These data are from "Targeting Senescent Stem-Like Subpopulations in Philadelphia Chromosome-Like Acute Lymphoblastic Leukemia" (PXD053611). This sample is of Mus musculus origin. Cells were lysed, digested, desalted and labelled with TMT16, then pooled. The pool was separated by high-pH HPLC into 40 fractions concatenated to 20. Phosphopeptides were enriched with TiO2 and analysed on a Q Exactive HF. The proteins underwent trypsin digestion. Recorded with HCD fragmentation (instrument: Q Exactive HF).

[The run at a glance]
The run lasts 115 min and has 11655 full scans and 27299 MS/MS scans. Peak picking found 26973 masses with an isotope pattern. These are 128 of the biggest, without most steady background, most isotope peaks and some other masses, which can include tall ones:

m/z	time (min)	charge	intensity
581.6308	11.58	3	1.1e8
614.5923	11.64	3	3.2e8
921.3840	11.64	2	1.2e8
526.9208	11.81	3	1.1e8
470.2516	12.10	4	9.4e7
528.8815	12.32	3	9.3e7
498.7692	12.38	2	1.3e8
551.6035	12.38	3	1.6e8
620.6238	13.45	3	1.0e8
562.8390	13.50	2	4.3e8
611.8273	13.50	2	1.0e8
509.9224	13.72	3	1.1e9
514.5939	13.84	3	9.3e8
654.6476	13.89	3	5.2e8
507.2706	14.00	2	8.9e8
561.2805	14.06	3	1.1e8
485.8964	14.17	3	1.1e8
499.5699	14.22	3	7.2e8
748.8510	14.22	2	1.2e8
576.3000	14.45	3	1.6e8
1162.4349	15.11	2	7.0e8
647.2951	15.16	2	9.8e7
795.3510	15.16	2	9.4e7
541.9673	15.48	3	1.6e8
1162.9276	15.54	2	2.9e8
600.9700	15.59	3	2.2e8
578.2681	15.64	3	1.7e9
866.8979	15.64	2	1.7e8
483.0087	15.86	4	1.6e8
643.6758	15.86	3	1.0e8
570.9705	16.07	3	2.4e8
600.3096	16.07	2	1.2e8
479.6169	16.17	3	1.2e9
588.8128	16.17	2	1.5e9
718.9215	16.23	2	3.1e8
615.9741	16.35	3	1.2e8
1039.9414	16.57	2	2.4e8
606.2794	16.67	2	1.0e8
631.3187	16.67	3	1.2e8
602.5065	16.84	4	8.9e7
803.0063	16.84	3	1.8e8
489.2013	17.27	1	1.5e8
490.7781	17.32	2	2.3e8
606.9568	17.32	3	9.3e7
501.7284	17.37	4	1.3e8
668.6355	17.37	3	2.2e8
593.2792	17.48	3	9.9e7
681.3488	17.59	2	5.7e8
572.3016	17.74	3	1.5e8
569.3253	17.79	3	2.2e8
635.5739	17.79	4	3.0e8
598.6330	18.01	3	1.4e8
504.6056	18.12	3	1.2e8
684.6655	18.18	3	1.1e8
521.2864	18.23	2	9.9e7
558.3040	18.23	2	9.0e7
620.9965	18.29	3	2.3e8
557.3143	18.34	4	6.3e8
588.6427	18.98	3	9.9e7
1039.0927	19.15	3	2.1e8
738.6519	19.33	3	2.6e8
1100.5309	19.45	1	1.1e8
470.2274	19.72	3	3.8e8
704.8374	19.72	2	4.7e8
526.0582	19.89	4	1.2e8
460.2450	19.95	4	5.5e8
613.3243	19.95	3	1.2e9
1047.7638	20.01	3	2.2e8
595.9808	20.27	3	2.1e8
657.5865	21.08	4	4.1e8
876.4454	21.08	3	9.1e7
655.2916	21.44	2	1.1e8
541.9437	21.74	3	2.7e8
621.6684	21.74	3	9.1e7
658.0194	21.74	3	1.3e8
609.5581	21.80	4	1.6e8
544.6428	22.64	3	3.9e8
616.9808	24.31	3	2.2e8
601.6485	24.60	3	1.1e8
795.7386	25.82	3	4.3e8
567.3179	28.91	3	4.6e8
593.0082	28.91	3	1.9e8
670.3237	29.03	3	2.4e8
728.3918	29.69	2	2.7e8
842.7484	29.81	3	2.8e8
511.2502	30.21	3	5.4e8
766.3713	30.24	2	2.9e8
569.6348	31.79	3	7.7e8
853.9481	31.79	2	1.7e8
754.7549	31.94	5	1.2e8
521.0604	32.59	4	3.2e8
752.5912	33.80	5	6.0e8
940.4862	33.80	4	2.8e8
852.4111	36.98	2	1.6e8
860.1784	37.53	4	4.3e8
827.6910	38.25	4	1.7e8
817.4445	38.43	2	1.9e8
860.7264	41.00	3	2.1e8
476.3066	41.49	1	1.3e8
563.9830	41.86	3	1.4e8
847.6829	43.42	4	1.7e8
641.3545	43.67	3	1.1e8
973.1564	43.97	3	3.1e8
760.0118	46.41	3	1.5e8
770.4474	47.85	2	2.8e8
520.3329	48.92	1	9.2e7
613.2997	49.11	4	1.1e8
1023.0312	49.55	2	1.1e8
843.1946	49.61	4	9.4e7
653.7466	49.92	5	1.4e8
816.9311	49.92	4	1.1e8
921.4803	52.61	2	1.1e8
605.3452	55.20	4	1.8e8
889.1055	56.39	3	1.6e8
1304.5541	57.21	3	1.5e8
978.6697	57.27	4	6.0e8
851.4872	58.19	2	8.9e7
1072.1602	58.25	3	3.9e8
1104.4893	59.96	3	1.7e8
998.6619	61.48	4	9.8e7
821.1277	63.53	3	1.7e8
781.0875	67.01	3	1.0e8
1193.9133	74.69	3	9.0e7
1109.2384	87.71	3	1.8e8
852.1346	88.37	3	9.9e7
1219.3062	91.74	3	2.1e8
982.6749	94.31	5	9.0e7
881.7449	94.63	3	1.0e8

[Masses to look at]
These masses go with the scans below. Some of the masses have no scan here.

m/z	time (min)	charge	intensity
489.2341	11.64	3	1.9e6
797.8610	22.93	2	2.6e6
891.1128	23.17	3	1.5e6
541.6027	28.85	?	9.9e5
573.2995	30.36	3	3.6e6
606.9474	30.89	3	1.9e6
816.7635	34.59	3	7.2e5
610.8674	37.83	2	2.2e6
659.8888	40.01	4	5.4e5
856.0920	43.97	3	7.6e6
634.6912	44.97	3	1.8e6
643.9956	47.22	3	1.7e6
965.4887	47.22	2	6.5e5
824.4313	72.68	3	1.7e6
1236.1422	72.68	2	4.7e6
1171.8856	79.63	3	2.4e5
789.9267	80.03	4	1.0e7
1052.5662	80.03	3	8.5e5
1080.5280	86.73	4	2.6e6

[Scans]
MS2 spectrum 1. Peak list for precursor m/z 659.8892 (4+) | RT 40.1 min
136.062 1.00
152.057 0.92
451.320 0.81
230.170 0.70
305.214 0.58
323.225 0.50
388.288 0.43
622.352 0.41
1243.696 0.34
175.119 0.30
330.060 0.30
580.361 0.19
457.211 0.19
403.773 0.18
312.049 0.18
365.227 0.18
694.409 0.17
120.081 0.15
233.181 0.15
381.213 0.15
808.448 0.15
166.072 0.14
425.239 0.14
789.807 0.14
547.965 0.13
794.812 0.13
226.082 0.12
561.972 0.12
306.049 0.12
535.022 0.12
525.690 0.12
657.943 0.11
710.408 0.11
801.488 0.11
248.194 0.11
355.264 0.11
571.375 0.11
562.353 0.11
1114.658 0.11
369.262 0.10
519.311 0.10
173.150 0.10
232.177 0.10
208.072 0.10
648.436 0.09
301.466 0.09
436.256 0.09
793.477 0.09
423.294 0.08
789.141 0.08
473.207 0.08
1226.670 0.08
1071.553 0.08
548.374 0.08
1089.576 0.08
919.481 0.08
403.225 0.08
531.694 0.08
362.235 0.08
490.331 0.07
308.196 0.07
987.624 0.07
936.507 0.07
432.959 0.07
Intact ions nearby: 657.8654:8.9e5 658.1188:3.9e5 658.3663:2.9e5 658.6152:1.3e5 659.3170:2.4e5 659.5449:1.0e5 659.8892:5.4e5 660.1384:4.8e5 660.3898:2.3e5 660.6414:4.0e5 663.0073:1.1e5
What each peak is: 451.32 [y1+], 580.36 [y2+], 694.41 [y3+], 808.45 [y4+], 936.51 [y5+], 1243.70 [y8+], 622.35 [y8++], 369.26 [b1++], 562.35 [y2-H2O+], 919.48 [y5-NH3+], 1226.67 [y8-NH3+], 403.77 [b2-H3PO4++], 648.44 [b4-H3PO4++], 308.20 [internal PPL], 436.26 [internal PPLQ], 305.21 [intact tag]
Possible identities: {"(tmtpro)-K(tmtpro)S(ph)GK(tmtpro)PPLQNNEK(tmtpro)": "confident, 99%"}

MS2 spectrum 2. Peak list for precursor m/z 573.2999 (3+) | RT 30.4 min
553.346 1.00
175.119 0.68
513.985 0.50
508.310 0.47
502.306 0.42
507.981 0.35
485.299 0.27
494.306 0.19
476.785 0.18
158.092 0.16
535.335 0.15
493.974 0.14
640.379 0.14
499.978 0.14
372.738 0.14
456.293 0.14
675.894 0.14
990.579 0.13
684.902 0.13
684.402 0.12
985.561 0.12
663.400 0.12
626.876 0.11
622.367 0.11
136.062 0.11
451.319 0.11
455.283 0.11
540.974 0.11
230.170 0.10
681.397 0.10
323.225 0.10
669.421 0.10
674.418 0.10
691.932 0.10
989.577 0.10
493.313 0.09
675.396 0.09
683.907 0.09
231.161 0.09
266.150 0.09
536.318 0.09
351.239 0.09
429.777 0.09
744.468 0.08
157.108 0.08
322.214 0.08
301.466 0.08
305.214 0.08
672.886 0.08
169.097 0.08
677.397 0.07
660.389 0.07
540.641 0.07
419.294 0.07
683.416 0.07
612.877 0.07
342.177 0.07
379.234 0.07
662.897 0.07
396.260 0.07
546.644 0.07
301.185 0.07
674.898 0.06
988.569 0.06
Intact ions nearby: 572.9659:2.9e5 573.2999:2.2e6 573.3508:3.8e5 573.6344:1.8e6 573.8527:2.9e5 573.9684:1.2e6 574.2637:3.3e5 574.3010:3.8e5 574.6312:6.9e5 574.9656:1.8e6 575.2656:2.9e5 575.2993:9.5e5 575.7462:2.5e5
What each peak is: 175.12 [y1+], 456.29 [y4+], 553.35 [y5+], 231.16 [b1++], 157.11 [y1-H2O+], 158.09 [y1-NH3+], 536.32 [y5-NH3+], 622.37 [y6-H3PO4+], 322.21 [b3-H3PO4++], 744.47 [b4-H3PO4+], 372.74 [b4-H3PO4++], 540.64 [precursor-H3PO4+++], 266.15 [internal PPA], 379.23 [internal PPAI], 305.21 [intact tag], 540.97 [precursor-H3PO4+++ isotope]
Possible identities: {"(tmtpro)-RS(ph)LTRS(ph)PPAIR": "leaning, 65%", "(tmtpro)-RSLT(ph)RS(ph)PPAIR": "doubtful, 35%"}
These differ only in where the modification sits.

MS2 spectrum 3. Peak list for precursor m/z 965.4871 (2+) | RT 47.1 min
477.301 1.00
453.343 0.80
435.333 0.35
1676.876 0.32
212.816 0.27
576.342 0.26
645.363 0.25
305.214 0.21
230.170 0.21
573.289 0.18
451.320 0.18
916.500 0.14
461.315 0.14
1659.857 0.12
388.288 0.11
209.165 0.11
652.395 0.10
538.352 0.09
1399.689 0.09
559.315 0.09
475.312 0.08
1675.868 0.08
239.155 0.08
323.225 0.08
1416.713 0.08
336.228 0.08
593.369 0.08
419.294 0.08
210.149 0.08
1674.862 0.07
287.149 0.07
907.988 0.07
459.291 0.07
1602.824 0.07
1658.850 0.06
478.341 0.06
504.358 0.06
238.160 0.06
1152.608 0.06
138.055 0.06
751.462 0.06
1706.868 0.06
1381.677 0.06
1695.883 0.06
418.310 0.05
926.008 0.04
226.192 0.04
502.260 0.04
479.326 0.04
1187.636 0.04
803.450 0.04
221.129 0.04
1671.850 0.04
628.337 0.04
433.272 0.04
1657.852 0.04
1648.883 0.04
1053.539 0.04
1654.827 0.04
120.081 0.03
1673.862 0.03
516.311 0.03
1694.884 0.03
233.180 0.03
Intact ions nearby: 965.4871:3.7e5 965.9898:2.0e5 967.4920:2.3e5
What each peak is: 451.32 [y1+], 538.35 [y2+], 652.40 [y3+], 751.46 [y4+], 1187.64 [y7+], 461.32 [b1+], 576.34 [b2+], 559.32 [b2-NH3+], 645.36 [b3-H3PO4+], 1381.68 [b9-H3PO4+], 916.50 [precursor-H3PO4++], 305.21 [intact tag]
Possible identities: {"(tmtpro)-RDS(ph)WSYVNSK(tmtpro)": "fairly confident, 95%"}

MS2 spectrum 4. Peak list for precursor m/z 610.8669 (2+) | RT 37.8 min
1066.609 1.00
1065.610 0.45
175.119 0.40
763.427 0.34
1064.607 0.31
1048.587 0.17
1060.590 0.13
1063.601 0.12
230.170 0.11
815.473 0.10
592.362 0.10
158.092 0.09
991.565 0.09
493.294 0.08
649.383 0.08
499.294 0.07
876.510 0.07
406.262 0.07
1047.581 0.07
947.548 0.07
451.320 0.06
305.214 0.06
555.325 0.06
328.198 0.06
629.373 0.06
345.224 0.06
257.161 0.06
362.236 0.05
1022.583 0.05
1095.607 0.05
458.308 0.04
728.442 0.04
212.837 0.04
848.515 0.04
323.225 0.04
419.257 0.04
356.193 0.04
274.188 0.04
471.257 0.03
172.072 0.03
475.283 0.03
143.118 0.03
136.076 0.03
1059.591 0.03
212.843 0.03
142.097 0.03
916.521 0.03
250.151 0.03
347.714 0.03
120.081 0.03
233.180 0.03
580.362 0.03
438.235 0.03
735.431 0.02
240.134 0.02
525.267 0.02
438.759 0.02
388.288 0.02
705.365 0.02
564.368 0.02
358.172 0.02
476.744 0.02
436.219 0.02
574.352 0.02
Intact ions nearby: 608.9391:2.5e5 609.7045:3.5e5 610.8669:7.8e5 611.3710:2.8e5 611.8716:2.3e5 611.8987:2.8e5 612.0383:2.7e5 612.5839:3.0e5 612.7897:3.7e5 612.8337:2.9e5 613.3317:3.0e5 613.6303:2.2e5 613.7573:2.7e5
What each peak is: 175.12 [y1+], 274.19 [y2+], 345.22 [y3+], 458.31 [y4+], 629.37 [y6+], 728.44 [y7+], 815.47 [y8+], 406.26 [b1+], 493.29 [b2+], 592.36 [b3+], 649.38 [b4+], 763.43 [b5+], 876.51 [b6+], 947.55 [b7+], 158.09 [y1-NH3+], 257.16 [y2-NH3+], 328.20 [y3-NH3+], 555.33 [y5-NH3+], 475.28 [b2-H2O+], 574.35 [b3-H2O+], 564.37 [a3+], 735.43 [a5+], 848.52 [a6+], 356.19 [internal GNIA], 358.17 [internal SVGN], 305.21 [intact tag]
Possible identities: {"(tmtpro)-TSVGNIAVR": "confident, 99%"}

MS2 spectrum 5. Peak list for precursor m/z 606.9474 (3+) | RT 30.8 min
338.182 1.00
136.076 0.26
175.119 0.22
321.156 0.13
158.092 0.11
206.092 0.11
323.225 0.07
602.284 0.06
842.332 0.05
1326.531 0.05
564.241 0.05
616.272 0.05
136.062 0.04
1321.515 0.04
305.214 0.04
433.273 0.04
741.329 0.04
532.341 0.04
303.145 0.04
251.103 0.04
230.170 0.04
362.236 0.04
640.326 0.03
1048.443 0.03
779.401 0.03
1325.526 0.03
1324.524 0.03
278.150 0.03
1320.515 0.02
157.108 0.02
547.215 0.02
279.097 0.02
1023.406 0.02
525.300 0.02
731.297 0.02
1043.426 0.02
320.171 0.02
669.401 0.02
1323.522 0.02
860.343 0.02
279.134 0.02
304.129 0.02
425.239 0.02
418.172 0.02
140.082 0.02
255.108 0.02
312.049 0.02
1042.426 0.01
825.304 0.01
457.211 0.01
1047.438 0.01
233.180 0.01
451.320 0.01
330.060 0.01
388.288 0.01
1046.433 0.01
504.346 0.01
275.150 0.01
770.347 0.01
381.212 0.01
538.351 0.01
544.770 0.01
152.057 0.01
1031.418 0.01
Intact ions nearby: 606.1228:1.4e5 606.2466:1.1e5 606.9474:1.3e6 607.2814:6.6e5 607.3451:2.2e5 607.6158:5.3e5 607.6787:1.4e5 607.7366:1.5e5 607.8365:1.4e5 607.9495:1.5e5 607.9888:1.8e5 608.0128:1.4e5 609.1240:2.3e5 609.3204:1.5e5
What each peak is: 175.12 [y1+], 338.18 [y2+], 616.27 [y4+], 731.30 [y5+], 860.34 [y6+], 1023.41 [y7+], 362.24 [b1+], 525.30 [b2+], 640.33 [b3+], 544.77 [b6++], 602.28 [b7++], 741.33 [b9++], 157.11 [y1-H2O+], 158.09 [y1-NH3+], 320.17 [y2-H2O+], 321.16 [y2-NH3+], 842.33 [y6-H2O+], 779.40 [b4-NH3+], 251.10 [internal YD-CO], 279.10 [internal YD], 564.24 [internal DRYE], 136.08 [imm Y], 305.21 [intact tag]
Possible identities: {"(tmtpro)-GYDRYEDYDYR": "confident, 99%"}

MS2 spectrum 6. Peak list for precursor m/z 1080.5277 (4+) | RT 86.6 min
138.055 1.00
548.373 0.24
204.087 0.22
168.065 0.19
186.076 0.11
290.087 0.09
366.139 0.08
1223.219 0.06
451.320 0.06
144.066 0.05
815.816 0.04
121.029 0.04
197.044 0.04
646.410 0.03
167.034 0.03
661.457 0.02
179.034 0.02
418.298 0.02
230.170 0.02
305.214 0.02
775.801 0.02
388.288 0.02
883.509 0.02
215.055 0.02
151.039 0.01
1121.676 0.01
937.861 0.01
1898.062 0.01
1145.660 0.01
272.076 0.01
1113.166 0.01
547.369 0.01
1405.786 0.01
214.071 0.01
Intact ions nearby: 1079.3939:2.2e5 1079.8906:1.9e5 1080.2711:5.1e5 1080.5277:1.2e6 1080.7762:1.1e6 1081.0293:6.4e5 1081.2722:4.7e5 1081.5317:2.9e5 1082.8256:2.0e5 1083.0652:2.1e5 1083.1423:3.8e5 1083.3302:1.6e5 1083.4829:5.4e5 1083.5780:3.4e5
What each peak is: 451.32 [y1+], 548.37 [y2+], 661.46 [y3+], 418.30 [b1+], 646.41 [b3+], 138.06 [oxonium HexNAc fragment], 144.07 [oxonium HexNAc fragment], 168.07 [oxonium HexNAc-2H2O], 186.08 [oxonium HexNAc-H2O], 204.09 [oxonium HexNAc], 366.14 [oxonium HexHexNAc], 815.82 [Y1+++], 883.51 [Y2+++], 1121.68 [Y0++], 1223.22 [Y1++], 1405.79 [Y3++], 305.21 [intact tag]
Possible identities: {"(tmtpro)-LLDLSRNNLTHLPK(tmtpro) carrying about 2077 Da of N-glycan of unsettled composition": "fairly confident, 90%"}

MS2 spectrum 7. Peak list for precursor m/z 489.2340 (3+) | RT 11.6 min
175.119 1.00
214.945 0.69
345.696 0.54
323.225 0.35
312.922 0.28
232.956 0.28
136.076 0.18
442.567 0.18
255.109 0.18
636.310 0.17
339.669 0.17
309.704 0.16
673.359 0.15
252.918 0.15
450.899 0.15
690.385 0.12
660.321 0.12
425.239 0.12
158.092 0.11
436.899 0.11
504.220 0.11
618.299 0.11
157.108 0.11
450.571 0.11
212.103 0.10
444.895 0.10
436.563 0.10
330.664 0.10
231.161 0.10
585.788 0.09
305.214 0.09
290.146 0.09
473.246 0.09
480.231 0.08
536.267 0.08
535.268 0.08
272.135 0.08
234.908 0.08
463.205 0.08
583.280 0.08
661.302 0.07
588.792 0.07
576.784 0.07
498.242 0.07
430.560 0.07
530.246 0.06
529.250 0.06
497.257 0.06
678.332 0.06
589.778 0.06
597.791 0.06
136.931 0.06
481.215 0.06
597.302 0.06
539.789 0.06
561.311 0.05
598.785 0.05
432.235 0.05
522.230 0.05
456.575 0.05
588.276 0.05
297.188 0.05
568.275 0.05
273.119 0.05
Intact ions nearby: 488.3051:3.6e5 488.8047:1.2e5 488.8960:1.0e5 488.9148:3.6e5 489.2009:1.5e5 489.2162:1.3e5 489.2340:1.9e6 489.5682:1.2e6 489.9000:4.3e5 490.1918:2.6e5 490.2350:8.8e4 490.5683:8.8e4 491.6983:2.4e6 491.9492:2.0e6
What each peak is: 175.12 [y1+], 290.15 [y2+], 231.16 [b1++], 690.39 [b3+], 345.70 [b3++], 157.11 [y1-H2O+], 158.09 [y1-NH3+], 272.14 [y2-H2O+], 273.12 [y2-NH3+], 678.33 [y5-H3PO4+], 339.67 [y5-H3PO4++], 673.36 [b3-NH3+], 539.79 [b6-H3PO4++], 597.30 [b7-H3PO4++], 456.58 [precursor-H3PO4+++], 136.08 [imm Y], 305.21 [intact tag]
Possible identities: {"(tmtpro)-RNDYS(ph)RDR": "fairly confident, 95%"}

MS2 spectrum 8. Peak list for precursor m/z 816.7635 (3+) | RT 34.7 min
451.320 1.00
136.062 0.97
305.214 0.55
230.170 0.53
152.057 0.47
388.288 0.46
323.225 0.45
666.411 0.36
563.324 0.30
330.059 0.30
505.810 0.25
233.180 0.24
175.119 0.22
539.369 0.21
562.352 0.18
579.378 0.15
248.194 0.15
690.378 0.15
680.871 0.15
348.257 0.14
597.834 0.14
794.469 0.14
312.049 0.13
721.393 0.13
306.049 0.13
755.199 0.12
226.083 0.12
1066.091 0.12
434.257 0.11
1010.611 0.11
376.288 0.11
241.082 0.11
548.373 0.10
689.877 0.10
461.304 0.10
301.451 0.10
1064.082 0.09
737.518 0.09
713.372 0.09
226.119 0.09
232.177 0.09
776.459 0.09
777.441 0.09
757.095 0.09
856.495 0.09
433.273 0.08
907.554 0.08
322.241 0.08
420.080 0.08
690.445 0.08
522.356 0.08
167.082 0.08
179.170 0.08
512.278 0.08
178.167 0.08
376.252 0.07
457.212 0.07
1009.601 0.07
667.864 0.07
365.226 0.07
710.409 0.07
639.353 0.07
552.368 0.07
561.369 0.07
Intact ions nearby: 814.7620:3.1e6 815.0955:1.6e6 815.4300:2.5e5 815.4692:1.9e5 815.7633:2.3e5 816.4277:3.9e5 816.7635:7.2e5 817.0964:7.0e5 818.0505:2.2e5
What each peak is: 451.32 [y1+], 579.38 [y2+], 666.41 [y3+], 794.47 [y4+], 907.55 [y5+], 737.52 [b1+], 1010.61 [b4+], 505.81 [b4++], 563.32 [b5++], 561.37 [y2-H2O+], 562.35 [y2-NH3+], 776.46 [y4-H2O+], 777.44 [y4-NH3+], 597.83 [b6-H3PO4++], 305.21 [intact tag]
Possible identities: {"(tmtpro)-K(tmtpro)GTDDS(ph)M(ox)TLQSQK(tmtpro) isolated at M+1": "fairly confident, 95%"}

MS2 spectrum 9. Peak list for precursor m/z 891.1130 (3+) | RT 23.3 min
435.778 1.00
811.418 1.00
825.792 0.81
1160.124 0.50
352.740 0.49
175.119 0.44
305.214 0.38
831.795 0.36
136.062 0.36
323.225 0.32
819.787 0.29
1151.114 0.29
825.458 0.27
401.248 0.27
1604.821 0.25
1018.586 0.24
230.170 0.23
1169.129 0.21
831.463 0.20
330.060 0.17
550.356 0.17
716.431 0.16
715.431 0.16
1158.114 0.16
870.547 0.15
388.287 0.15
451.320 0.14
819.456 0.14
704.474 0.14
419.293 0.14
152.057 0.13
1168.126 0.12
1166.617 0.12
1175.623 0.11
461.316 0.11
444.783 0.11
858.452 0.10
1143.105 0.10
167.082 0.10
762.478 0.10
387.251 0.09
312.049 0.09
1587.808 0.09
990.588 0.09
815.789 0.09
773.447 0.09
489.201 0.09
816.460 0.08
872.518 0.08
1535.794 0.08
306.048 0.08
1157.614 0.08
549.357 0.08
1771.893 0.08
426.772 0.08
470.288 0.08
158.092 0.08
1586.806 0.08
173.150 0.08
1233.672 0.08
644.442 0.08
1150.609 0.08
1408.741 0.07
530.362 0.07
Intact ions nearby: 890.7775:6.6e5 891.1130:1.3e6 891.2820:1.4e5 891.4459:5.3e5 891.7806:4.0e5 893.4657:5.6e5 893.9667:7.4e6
What each peak is: 175.12 [y1+], 704.47 [y3+], 352.74 [y3++], 461.32 [b1+], 1018.59 [b6+], 1233.67 [b8+], 1535.79 [b11+], 158.09 [y1-NH3+], 387.25 [y4-H3PO4++], 870.55 [y5-H3PO4+], 435.78 [y5-H3PO4++], 773.45 [b4-NH3+], 872.52 [b5-NH3+], 1604.82 [b12-H3PO4+], 990.59 [a6+], 305.21 [intact tag]
Possible identities: {"(tmtpro)-RETVVESQSSQS(ph)PS(ph)PK(tmtpro)R isolated at M+1": "tentative, 50%"}

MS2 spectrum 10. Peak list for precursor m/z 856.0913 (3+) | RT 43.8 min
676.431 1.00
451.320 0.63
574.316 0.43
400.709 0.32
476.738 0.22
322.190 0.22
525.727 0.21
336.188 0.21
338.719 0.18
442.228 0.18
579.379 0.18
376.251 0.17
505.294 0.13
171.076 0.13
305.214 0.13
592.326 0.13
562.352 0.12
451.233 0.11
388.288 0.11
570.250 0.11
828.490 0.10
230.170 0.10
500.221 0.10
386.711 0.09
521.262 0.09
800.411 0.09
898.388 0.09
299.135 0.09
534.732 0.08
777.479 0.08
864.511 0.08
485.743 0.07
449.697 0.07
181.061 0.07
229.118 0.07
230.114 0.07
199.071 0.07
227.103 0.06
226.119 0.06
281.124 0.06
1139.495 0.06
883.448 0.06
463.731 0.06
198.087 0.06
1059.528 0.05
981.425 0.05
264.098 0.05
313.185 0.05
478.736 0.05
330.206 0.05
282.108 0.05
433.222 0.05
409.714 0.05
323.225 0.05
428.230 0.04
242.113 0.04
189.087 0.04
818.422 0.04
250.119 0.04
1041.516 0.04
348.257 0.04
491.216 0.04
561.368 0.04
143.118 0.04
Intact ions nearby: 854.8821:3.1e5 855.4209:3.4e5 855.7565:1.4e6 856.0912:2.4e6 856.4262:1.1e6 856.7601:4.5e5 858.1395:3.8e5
What each peak is: 451.32 [y1+], 579.38 [y2+], 676.43 [y3+], 338.72 [y3++], 777.48 [y4+], 864.51 [y5+], 376.25 [b1+], 505.29 [b2+], 898.39 [b5+], 561.37 [y2-H2O+], 562.35 [y2-NH3+], 330.21 [y3-NH3++], 574.32 [b3-H3PO4+], 800.41 [b5-H3PO4+], 981.43 [b6-H2O+], 1059.53 [b8-H3PO4+], 1139.50 [b8-H2O+], 348.26 [a1+], 171.08 [internal TS-H2O], 189.09 [internal TS], 226.12 [internal PQ], 227.10 [internal PE], 229.12 [internal VE], 230.11 [internal TQ], 305.21 [intact tag]
Possible identities: {"(tmtpro)-AES(ph)PETSAVESTQSTPQK(tmtpro) isolated at M+1": "confident, 98%"}

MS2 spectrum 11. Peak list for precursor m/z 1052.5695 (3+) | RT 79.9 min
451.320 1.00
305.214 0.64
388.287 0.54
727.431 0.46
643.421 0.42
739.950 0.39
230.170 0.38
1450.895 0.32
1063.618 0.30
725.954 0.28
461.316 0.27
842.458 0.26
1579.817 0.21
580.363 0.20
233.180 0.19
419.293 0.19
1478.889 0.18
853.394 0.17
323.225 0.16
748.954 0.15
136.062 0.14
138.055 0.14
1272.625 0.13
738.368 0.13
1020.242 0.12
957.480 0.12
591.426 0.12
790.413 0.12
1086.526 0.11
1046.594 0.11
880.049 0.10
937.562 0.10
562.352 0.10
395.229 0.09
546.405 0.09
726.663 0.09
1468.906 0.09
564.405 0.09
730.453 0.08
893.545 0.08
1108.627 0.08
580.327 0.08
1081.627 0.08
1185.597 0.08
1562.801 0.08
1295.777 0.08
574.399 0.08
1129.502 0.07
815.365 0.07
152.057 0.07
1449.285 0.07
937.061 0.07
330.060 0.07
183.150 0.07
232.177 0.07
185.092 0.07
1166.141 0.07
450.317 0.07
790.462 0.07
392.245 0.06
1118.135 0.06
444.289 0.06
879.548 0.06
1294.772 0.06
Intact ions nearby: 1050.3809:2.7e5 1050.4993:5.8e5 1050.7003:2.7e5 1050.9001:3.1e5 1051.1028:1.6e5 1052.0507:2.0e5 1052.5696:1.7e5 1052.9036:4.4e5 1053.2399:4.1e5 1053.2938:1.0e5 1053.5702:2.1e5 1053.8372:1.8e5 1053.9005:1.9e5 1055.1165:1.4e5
What each peak is: 451.32 [y1+], 580.36 [y2+], 727.43 [y3+], 842.46 [y4+], 957.48 [y5+], 1086.53 [y6+], 1185.60 [y7+], 1272.63 [y8+], 1579.82 [y11+], 790.41 [y11++], 461.32 [b1+], 574.40 [b2+], 562.35 [y2-H2O+], 1562.80 [y11-NH3+], 643.42 [b3-H3PO4+], 730.45 [b4-H3PO4+], 1046.59 [b8-H3PO4+], 1478.89 [b9-H3PO4+], 739.95 [b9-H3PO4++], 893.55 [b12-H3PO4++], 937.06 [b13-H3PO4++], 1108.63 [b16-H3PO4++], 1166.14 [b17-H3PO4++], 546.41 [a2+], 395.23 [internal PPLS], 305.21 [intact tag], 937.56 [b13-H3PO4++ isotope]
Possible identities: {"(tmtpro)-RLS(ph)SASTGK(tmtpro)PPLSVEDDFEK(tmtpro)": "doubtful, 35%", "(tmtpro)-RLSSAS(ph)TGK(tmtpro)PPLSVEDDFEK(tmtpro)": "doubtful, 25%", "(tmtpro)-RLSS(ph)ASTGK(tmtpro)PPLSVEDDFEK(tmtpro)": "doubtful, 20%", "(tmtpro)-RLSSAST(ph)GK(tmtpro)PPLSVEDDFEK(tmtpro)": "doubtful, 15%"}
These differ only in where the modification sits.

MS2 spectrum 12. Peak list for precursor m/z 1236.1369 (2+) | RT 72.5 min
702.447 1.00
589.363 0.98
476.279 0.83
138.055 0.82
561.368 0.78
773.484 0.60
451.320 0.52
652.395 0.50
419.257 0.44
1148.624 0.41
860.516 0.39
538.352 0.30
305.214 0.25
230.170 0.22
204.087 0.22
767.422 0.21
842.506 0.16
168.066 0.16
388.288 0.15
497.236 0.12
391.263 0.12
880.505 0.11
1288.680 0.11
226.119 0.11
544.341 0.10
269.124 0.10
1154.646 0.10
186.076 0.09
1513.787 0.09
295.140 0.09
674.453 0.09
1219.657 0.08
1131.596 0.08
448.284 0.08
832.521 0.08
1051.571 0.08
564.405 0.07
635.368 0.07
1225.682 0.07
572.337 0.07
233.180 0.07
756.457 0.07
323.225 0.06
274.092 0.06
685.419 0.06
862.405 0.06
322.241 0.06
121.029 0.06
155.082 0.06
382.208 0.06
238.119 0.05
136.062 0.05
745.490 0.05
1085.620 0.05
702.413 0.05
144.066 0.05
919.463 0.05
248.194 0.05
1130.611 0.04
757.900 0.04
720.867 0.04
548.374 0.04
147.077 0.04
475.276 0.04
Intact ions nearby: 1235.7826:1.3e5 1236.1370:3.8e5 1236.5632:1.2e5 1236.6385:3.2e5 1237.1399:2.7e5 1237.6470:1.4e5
What each peak is: 451.32 [y1+], 538.35 [y2+], 652.40 [y3+], 767.42 [y4+], 880.51 [y5+], 1051.57 [y7+], 1148.62 [y8+], 1219.66 [y9+], 419.26 [b1+], 476.28 [b2+], 589.36 [b3+], 702.45 [b4+], 773.48 [b5+], 860.52 [b6+], 1085.62 [b8+], 635.37 [y3-NH3+], 1130.61 [y8-H2O+], 1131.60 [y8-NH3+], 1288.68 [y10-H3PO4+], 1513.79 [y12-H3PO4+], 572.34 [b3-NH3+], 685.42 [b4-NH3+], 756.46 [b5-NH3+], 842.51 [b6-H2O+], 1154.65 [b9-H3PO4+], 1225.68 [b10-H3PO4+], 391.26 [a1+], 448.28 [a2+], 561.37 [a3+], 674.45 [a4+], 745.49 [a5+], 832.52 [a6+], 155.08 [internal PG], 226.12 [internal PQ], 269.12 [internal PGN], 382.21 [internal PGNL], 497.24 [internal PGNLD], 305.21 [intact tag]
Possible identities: {"(tmtpro)-NGILASPQS(ph)APGNLDNSK(tmtpro)": "fairly confident, 90%"}

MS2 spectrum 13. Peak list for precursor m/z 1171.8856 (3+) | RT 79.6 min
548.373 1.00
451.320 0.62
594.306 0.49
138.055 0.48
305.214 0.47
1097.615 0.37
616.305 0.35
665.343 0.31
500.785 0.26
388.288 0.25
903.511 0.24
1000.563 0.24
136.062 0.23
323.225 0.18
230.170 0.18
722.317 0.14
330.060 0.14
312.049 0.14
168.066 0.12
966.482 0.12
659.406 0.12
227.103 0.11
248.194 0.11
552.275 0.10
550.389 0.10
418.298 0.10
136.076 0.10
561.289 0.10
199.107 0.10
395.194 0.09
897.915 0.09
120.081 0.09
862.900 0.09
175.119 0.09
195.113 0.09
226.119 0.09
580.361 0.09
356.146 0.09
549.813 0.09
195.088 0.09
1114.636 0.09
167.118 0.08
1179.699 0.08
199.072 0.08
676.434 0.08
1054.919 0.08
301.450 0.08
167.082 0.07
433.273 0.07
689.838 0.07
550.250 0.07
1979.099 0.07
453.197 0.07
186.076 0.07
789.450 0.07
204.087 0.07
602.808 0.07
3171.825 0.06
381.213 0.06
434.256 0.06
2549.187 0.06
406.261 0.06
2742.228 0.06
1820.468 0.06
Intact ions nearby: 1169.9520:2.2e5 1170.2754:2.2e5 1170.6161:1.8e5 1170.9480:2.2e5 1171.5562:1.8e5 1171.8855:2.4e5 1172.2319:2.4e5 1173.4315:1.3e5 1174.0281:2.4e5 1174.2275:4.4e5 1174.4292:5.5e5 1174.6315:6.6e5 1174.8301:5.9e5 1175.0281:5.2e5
What each peak is: 451.32 [y1+], 548.37 [y2+], 903.51 [y5+], 1000.56 [y6+], 500.79 [y6++], 1097.62 [y7+], 594.31 [b3+], 665.34 [b4+], 966.48 [b7+], 552.28 [b8++], 616.31 [b9++], 689.84 [b10++], 897.92 [b14++], 659.41 [y3-H2O+], 167.12 [internal PP-CO], 195.09 [internal GH], 195.11 [internal PP], 199.11 [internal PE-CO], 226.12 [internal AGP], 227.10 [internal PE], 356.15 [internal PEE], 453.20 [internal PPEE], 550.25 [internal PPPEE], 120.08 [imm F], 305.21 [intact tag]
Possible identities: {"(tmtpro)-SSDAPFGHQFSEEAAGPLS(ph)DPPPEEPK(tmtpro) isolated at M+2": "fairly confident, 85%"}

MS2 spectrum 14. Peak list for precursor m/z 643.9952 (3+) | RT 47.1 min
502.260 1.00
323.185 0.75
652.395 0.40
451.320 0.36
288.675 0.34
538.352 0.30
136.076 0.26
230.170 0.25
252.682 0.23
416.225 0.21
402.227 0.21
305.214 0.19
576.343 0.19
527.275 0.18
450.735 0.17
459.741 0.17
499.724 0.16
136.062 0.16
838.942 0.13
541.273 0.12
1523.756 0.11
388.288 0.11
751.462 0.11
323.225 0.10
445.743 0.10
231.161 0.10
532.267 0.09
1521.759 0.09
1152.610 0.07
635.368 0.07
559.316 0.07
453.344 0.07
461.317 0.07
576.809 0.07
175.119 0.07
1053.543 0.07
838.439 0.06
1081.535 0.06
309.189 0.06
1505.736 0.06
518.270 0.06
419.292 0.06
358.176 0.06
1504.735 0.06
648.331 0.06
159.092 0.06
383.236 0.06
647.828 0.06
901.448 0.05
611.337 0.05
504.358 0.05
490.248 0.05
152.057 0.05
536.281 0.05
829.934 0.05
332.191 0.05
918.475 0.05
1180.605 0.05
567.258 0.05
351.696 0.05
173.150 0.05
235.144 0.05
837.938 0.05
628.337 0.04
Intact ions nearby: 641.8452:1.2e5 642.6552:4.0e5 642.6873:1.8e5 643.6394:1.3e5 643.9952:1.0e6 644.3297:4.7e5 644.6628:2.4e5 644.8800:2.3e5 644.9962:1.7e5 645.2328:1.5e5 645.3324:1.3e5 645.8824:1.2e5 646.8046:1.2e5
The same neutral mass as scan 3, at another charge and at about the same time. The peaks in common include scan 3's b1+, b2+, y1+, y2+, y3+ and y4+.
What each peak is: 451.32 [y1+], 538.35 [y2+], 652.40 [y3+], 751.46 [y4+], 461.32 [b1+], 231.16 [b1++], 576.34 [b2+], 288.68 [b2++], 635.37 [y3-NH3+], 559.32 [b2-NH3+], 323.19 [b3-H3PO4++], 416.23 [b4-H3PO4++], 918.48 [b5-H3PO4+], 459.74 [b5-H3PO4++], 499.72 [b5-H2O++], 1081.54 [b6-H3PO4+], 541.27 [b6-H3PO4++], 1180.61 [b7-H3PO4+], 647.83 [b8-H3PO4++], 611.34 [precursor-H3PO4+++], 136.08 [imm Y], 159.09 [imm W], 305.21 [intact tag], 648.33 [b8-H3PO4++ isotope]
Possible identities: {"(tmtpro)-RDS(ph)WSYVNSK(tmtpro)": "confident, 99%"}

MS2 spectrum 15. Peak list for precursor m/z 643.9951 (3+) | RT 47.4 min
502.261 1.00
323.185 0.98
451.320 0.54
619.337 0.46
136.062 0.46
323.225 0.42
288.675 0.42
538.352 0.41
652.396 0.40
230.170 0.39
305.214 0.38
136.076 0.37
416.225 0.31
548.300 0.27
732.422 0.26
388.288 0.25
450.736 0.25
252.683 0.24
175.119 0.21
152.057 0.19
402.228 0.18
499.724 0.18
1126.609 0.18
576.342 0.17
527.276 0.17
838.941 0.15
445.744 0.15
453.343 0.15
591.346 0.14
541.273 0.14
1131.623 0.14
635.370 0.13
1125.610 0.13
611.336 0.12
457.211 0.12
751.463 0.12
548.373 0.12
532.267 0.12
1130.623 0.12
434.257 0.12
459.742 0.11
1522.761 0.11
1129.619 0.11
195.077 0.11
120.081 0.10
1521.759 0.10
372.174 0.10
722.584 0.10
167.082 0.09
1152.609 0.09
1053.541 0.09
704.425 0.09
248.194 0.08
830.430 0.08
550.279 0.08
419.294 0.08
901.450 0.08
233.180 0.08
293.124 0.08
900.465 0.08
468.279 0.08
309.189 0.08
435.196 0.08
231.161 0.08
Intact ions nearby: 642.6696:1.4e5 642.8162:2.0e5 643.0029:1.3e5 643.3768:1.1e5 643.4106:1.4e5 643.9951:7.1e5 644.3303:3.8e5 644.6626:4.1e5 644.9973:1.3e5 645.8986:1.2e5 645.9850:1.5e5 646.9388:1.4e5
The same precursor as scan 14 and at about the same time. The peaks in common include that scan's b1++, b2+, b2++, y1+, y2+, y3+ and y4+.
What each peak is: 451.32 [y1+], 538.35 [y2+], 652.40 [y3+], 751.46 [y4+], 231.16 [b1++], 576.34 [b2+], 288.68 [b2++], 372.17 [b3++], 635.37 [y3-NH3+], 323.19 [b3-H3PO4++], 416.23 [b4-H3PO4++], 459.74 [b5-H3PO4++], 499.72 [b5-H2O++], 541.27 [b6-H3PO4++], 611.34 [precursor-H3PO4+++], 136.08 [imm Y], 305.21 [intact tag]
Possible identities: {"(tmtpro)-RDS(ph)WSYVNSK(tmtpro)": "confident, 99%"}

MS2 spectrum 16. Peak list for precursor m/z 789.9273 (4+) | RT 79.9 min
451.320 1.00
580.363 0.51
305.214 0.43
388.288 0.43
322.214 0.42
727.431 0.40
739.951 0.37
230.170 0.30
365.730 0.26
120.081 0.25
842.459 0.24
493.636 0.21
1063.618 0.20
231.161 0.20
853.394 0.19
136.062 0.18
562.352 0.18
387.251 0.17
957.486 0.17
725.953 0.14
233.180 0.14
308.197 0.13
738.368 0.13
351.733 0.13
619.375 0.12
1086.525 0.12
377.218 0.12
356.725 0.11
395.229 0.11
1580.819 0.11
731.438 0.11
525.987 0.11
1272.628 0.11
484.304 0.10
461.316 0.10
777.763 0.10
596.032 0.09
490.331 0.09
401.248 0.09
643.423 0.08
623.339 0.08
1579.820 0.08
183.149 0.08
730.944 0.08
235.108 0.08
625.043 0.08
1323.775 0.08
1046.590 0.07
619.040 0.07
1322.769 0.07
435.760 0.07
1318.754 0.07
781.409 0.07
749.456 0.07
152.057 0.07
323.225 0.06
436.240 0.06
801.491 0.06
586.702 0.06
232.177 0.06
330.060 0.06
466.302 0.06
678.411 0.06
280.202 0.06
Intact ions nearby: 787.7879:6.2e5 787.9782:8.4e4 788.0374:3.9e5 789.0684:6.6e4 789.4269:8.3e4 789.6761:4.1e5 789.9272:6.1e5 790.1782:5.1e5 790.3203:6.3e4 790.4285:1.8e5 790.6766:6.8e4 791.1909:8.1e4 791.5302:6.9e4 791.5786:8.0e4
What each peak is: 451.32 [y1+], 580.36 [y2+], 727.43 [y3+], 842.46 [y4+], 957.49 [y5+], 1086.53 [y6+], 1272.63 [y8+], 1579.82 [y11+], 461.32 [b1+], 231.16 [b1++], 562.35 [y2-H2O+], 781.41 [y11-H2O++], 643.42 [b3-H3PO4+], 322.21 [b3-H3PO4++], 365.73 [b4-H3PO4++], 801.49 [b5-H3PO4+], 401.25 [b5-H3PO4++], 1046.59 [b8-H3PO4+], 739.95 [b9-H3PO4++], 308.20 [internal PPL], 395.23 [internal PPLS], 490.33 [internal GK(tmtpro)], 623.34 [internal PPLSVE], 678.41 [internal STGK(tmtpro)], 120.08 [imm F], 305.21 [intact tag], 1580.82 [y11+ isotope]
Possible identities: {"(tmtpro)-RLS(ph)SASTGK(tmtpro)PPLSVEDDFEK(tmtpro) isolated at M+1": "fairly confident, 95%"}

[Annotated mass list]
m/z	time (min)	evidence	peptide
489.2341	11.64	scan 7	(tmtpro)-RNDYS(ph)RDR
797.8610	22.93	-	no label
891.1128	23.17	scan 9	(tmtpro)-RETVVESQSSQS(ph)PS(ph)PK(tmtpro)R isolated at M+1 (only a guess)
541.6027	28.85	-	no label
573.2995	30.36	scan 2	(tmtpro)-RS(ph)LTRS(ph)PPAIR (site uncertain)
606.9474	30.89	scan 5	(tmtpro)-GYDRYEDYDYR
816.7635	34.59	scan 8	(tmtpro)-K(tmtpro)GTDDS(ph)M(ox)TLQSQK(tmtpro) isolated at M+1
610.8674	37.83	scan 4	(tmtpro)-TSVGNIAVR
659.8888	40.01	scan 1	(tmtpro)-K(tmtpro)S(ph)GK(tmtpro)PPLQNNEK(tmtpro)
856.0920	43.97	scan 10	(tmtpro)-AES(ph)PETSAVESTQSTPQK(tmtpro) isolated at M+1
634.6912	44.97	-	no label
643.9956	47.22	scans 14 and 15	(tmtpro)-RDS(ph)WSYVNSK(tmtpro)
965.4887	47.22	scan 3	(tmtpro)-RDS(ph)WSYVNSK(tmtpro)
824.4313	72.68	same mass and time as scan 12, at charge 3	(tmtpro)-NGILASPQS(ph)APGNLDNSK(tmtpro)
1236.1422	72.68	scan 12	(tmtpro)-NGILASPQS(ph)APGNLDNSK(tmtpro)
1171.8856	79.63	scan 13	(tmtpro)-SSDAPFGHQFSEEAAGPLS(ph)DPPPEEPK(tmtpro) isolated at M+2
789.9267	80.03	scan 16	(tmtpro)-RLS(ph)SASTGK(tmtpro)PPLSVEDDFEK(tmtpro) isolated at M+1
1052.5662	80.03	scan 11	(tmtpro)-RLS(ph)SASTGK(tmtpro)PPLSVEDDFEK(tmtpro) (site uncertain)
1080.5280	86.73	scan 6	(tmtpro)-LLDLSRNNLTHLPK(tmtpro) carrying about 2077 Da of N-glycan of unsettled composition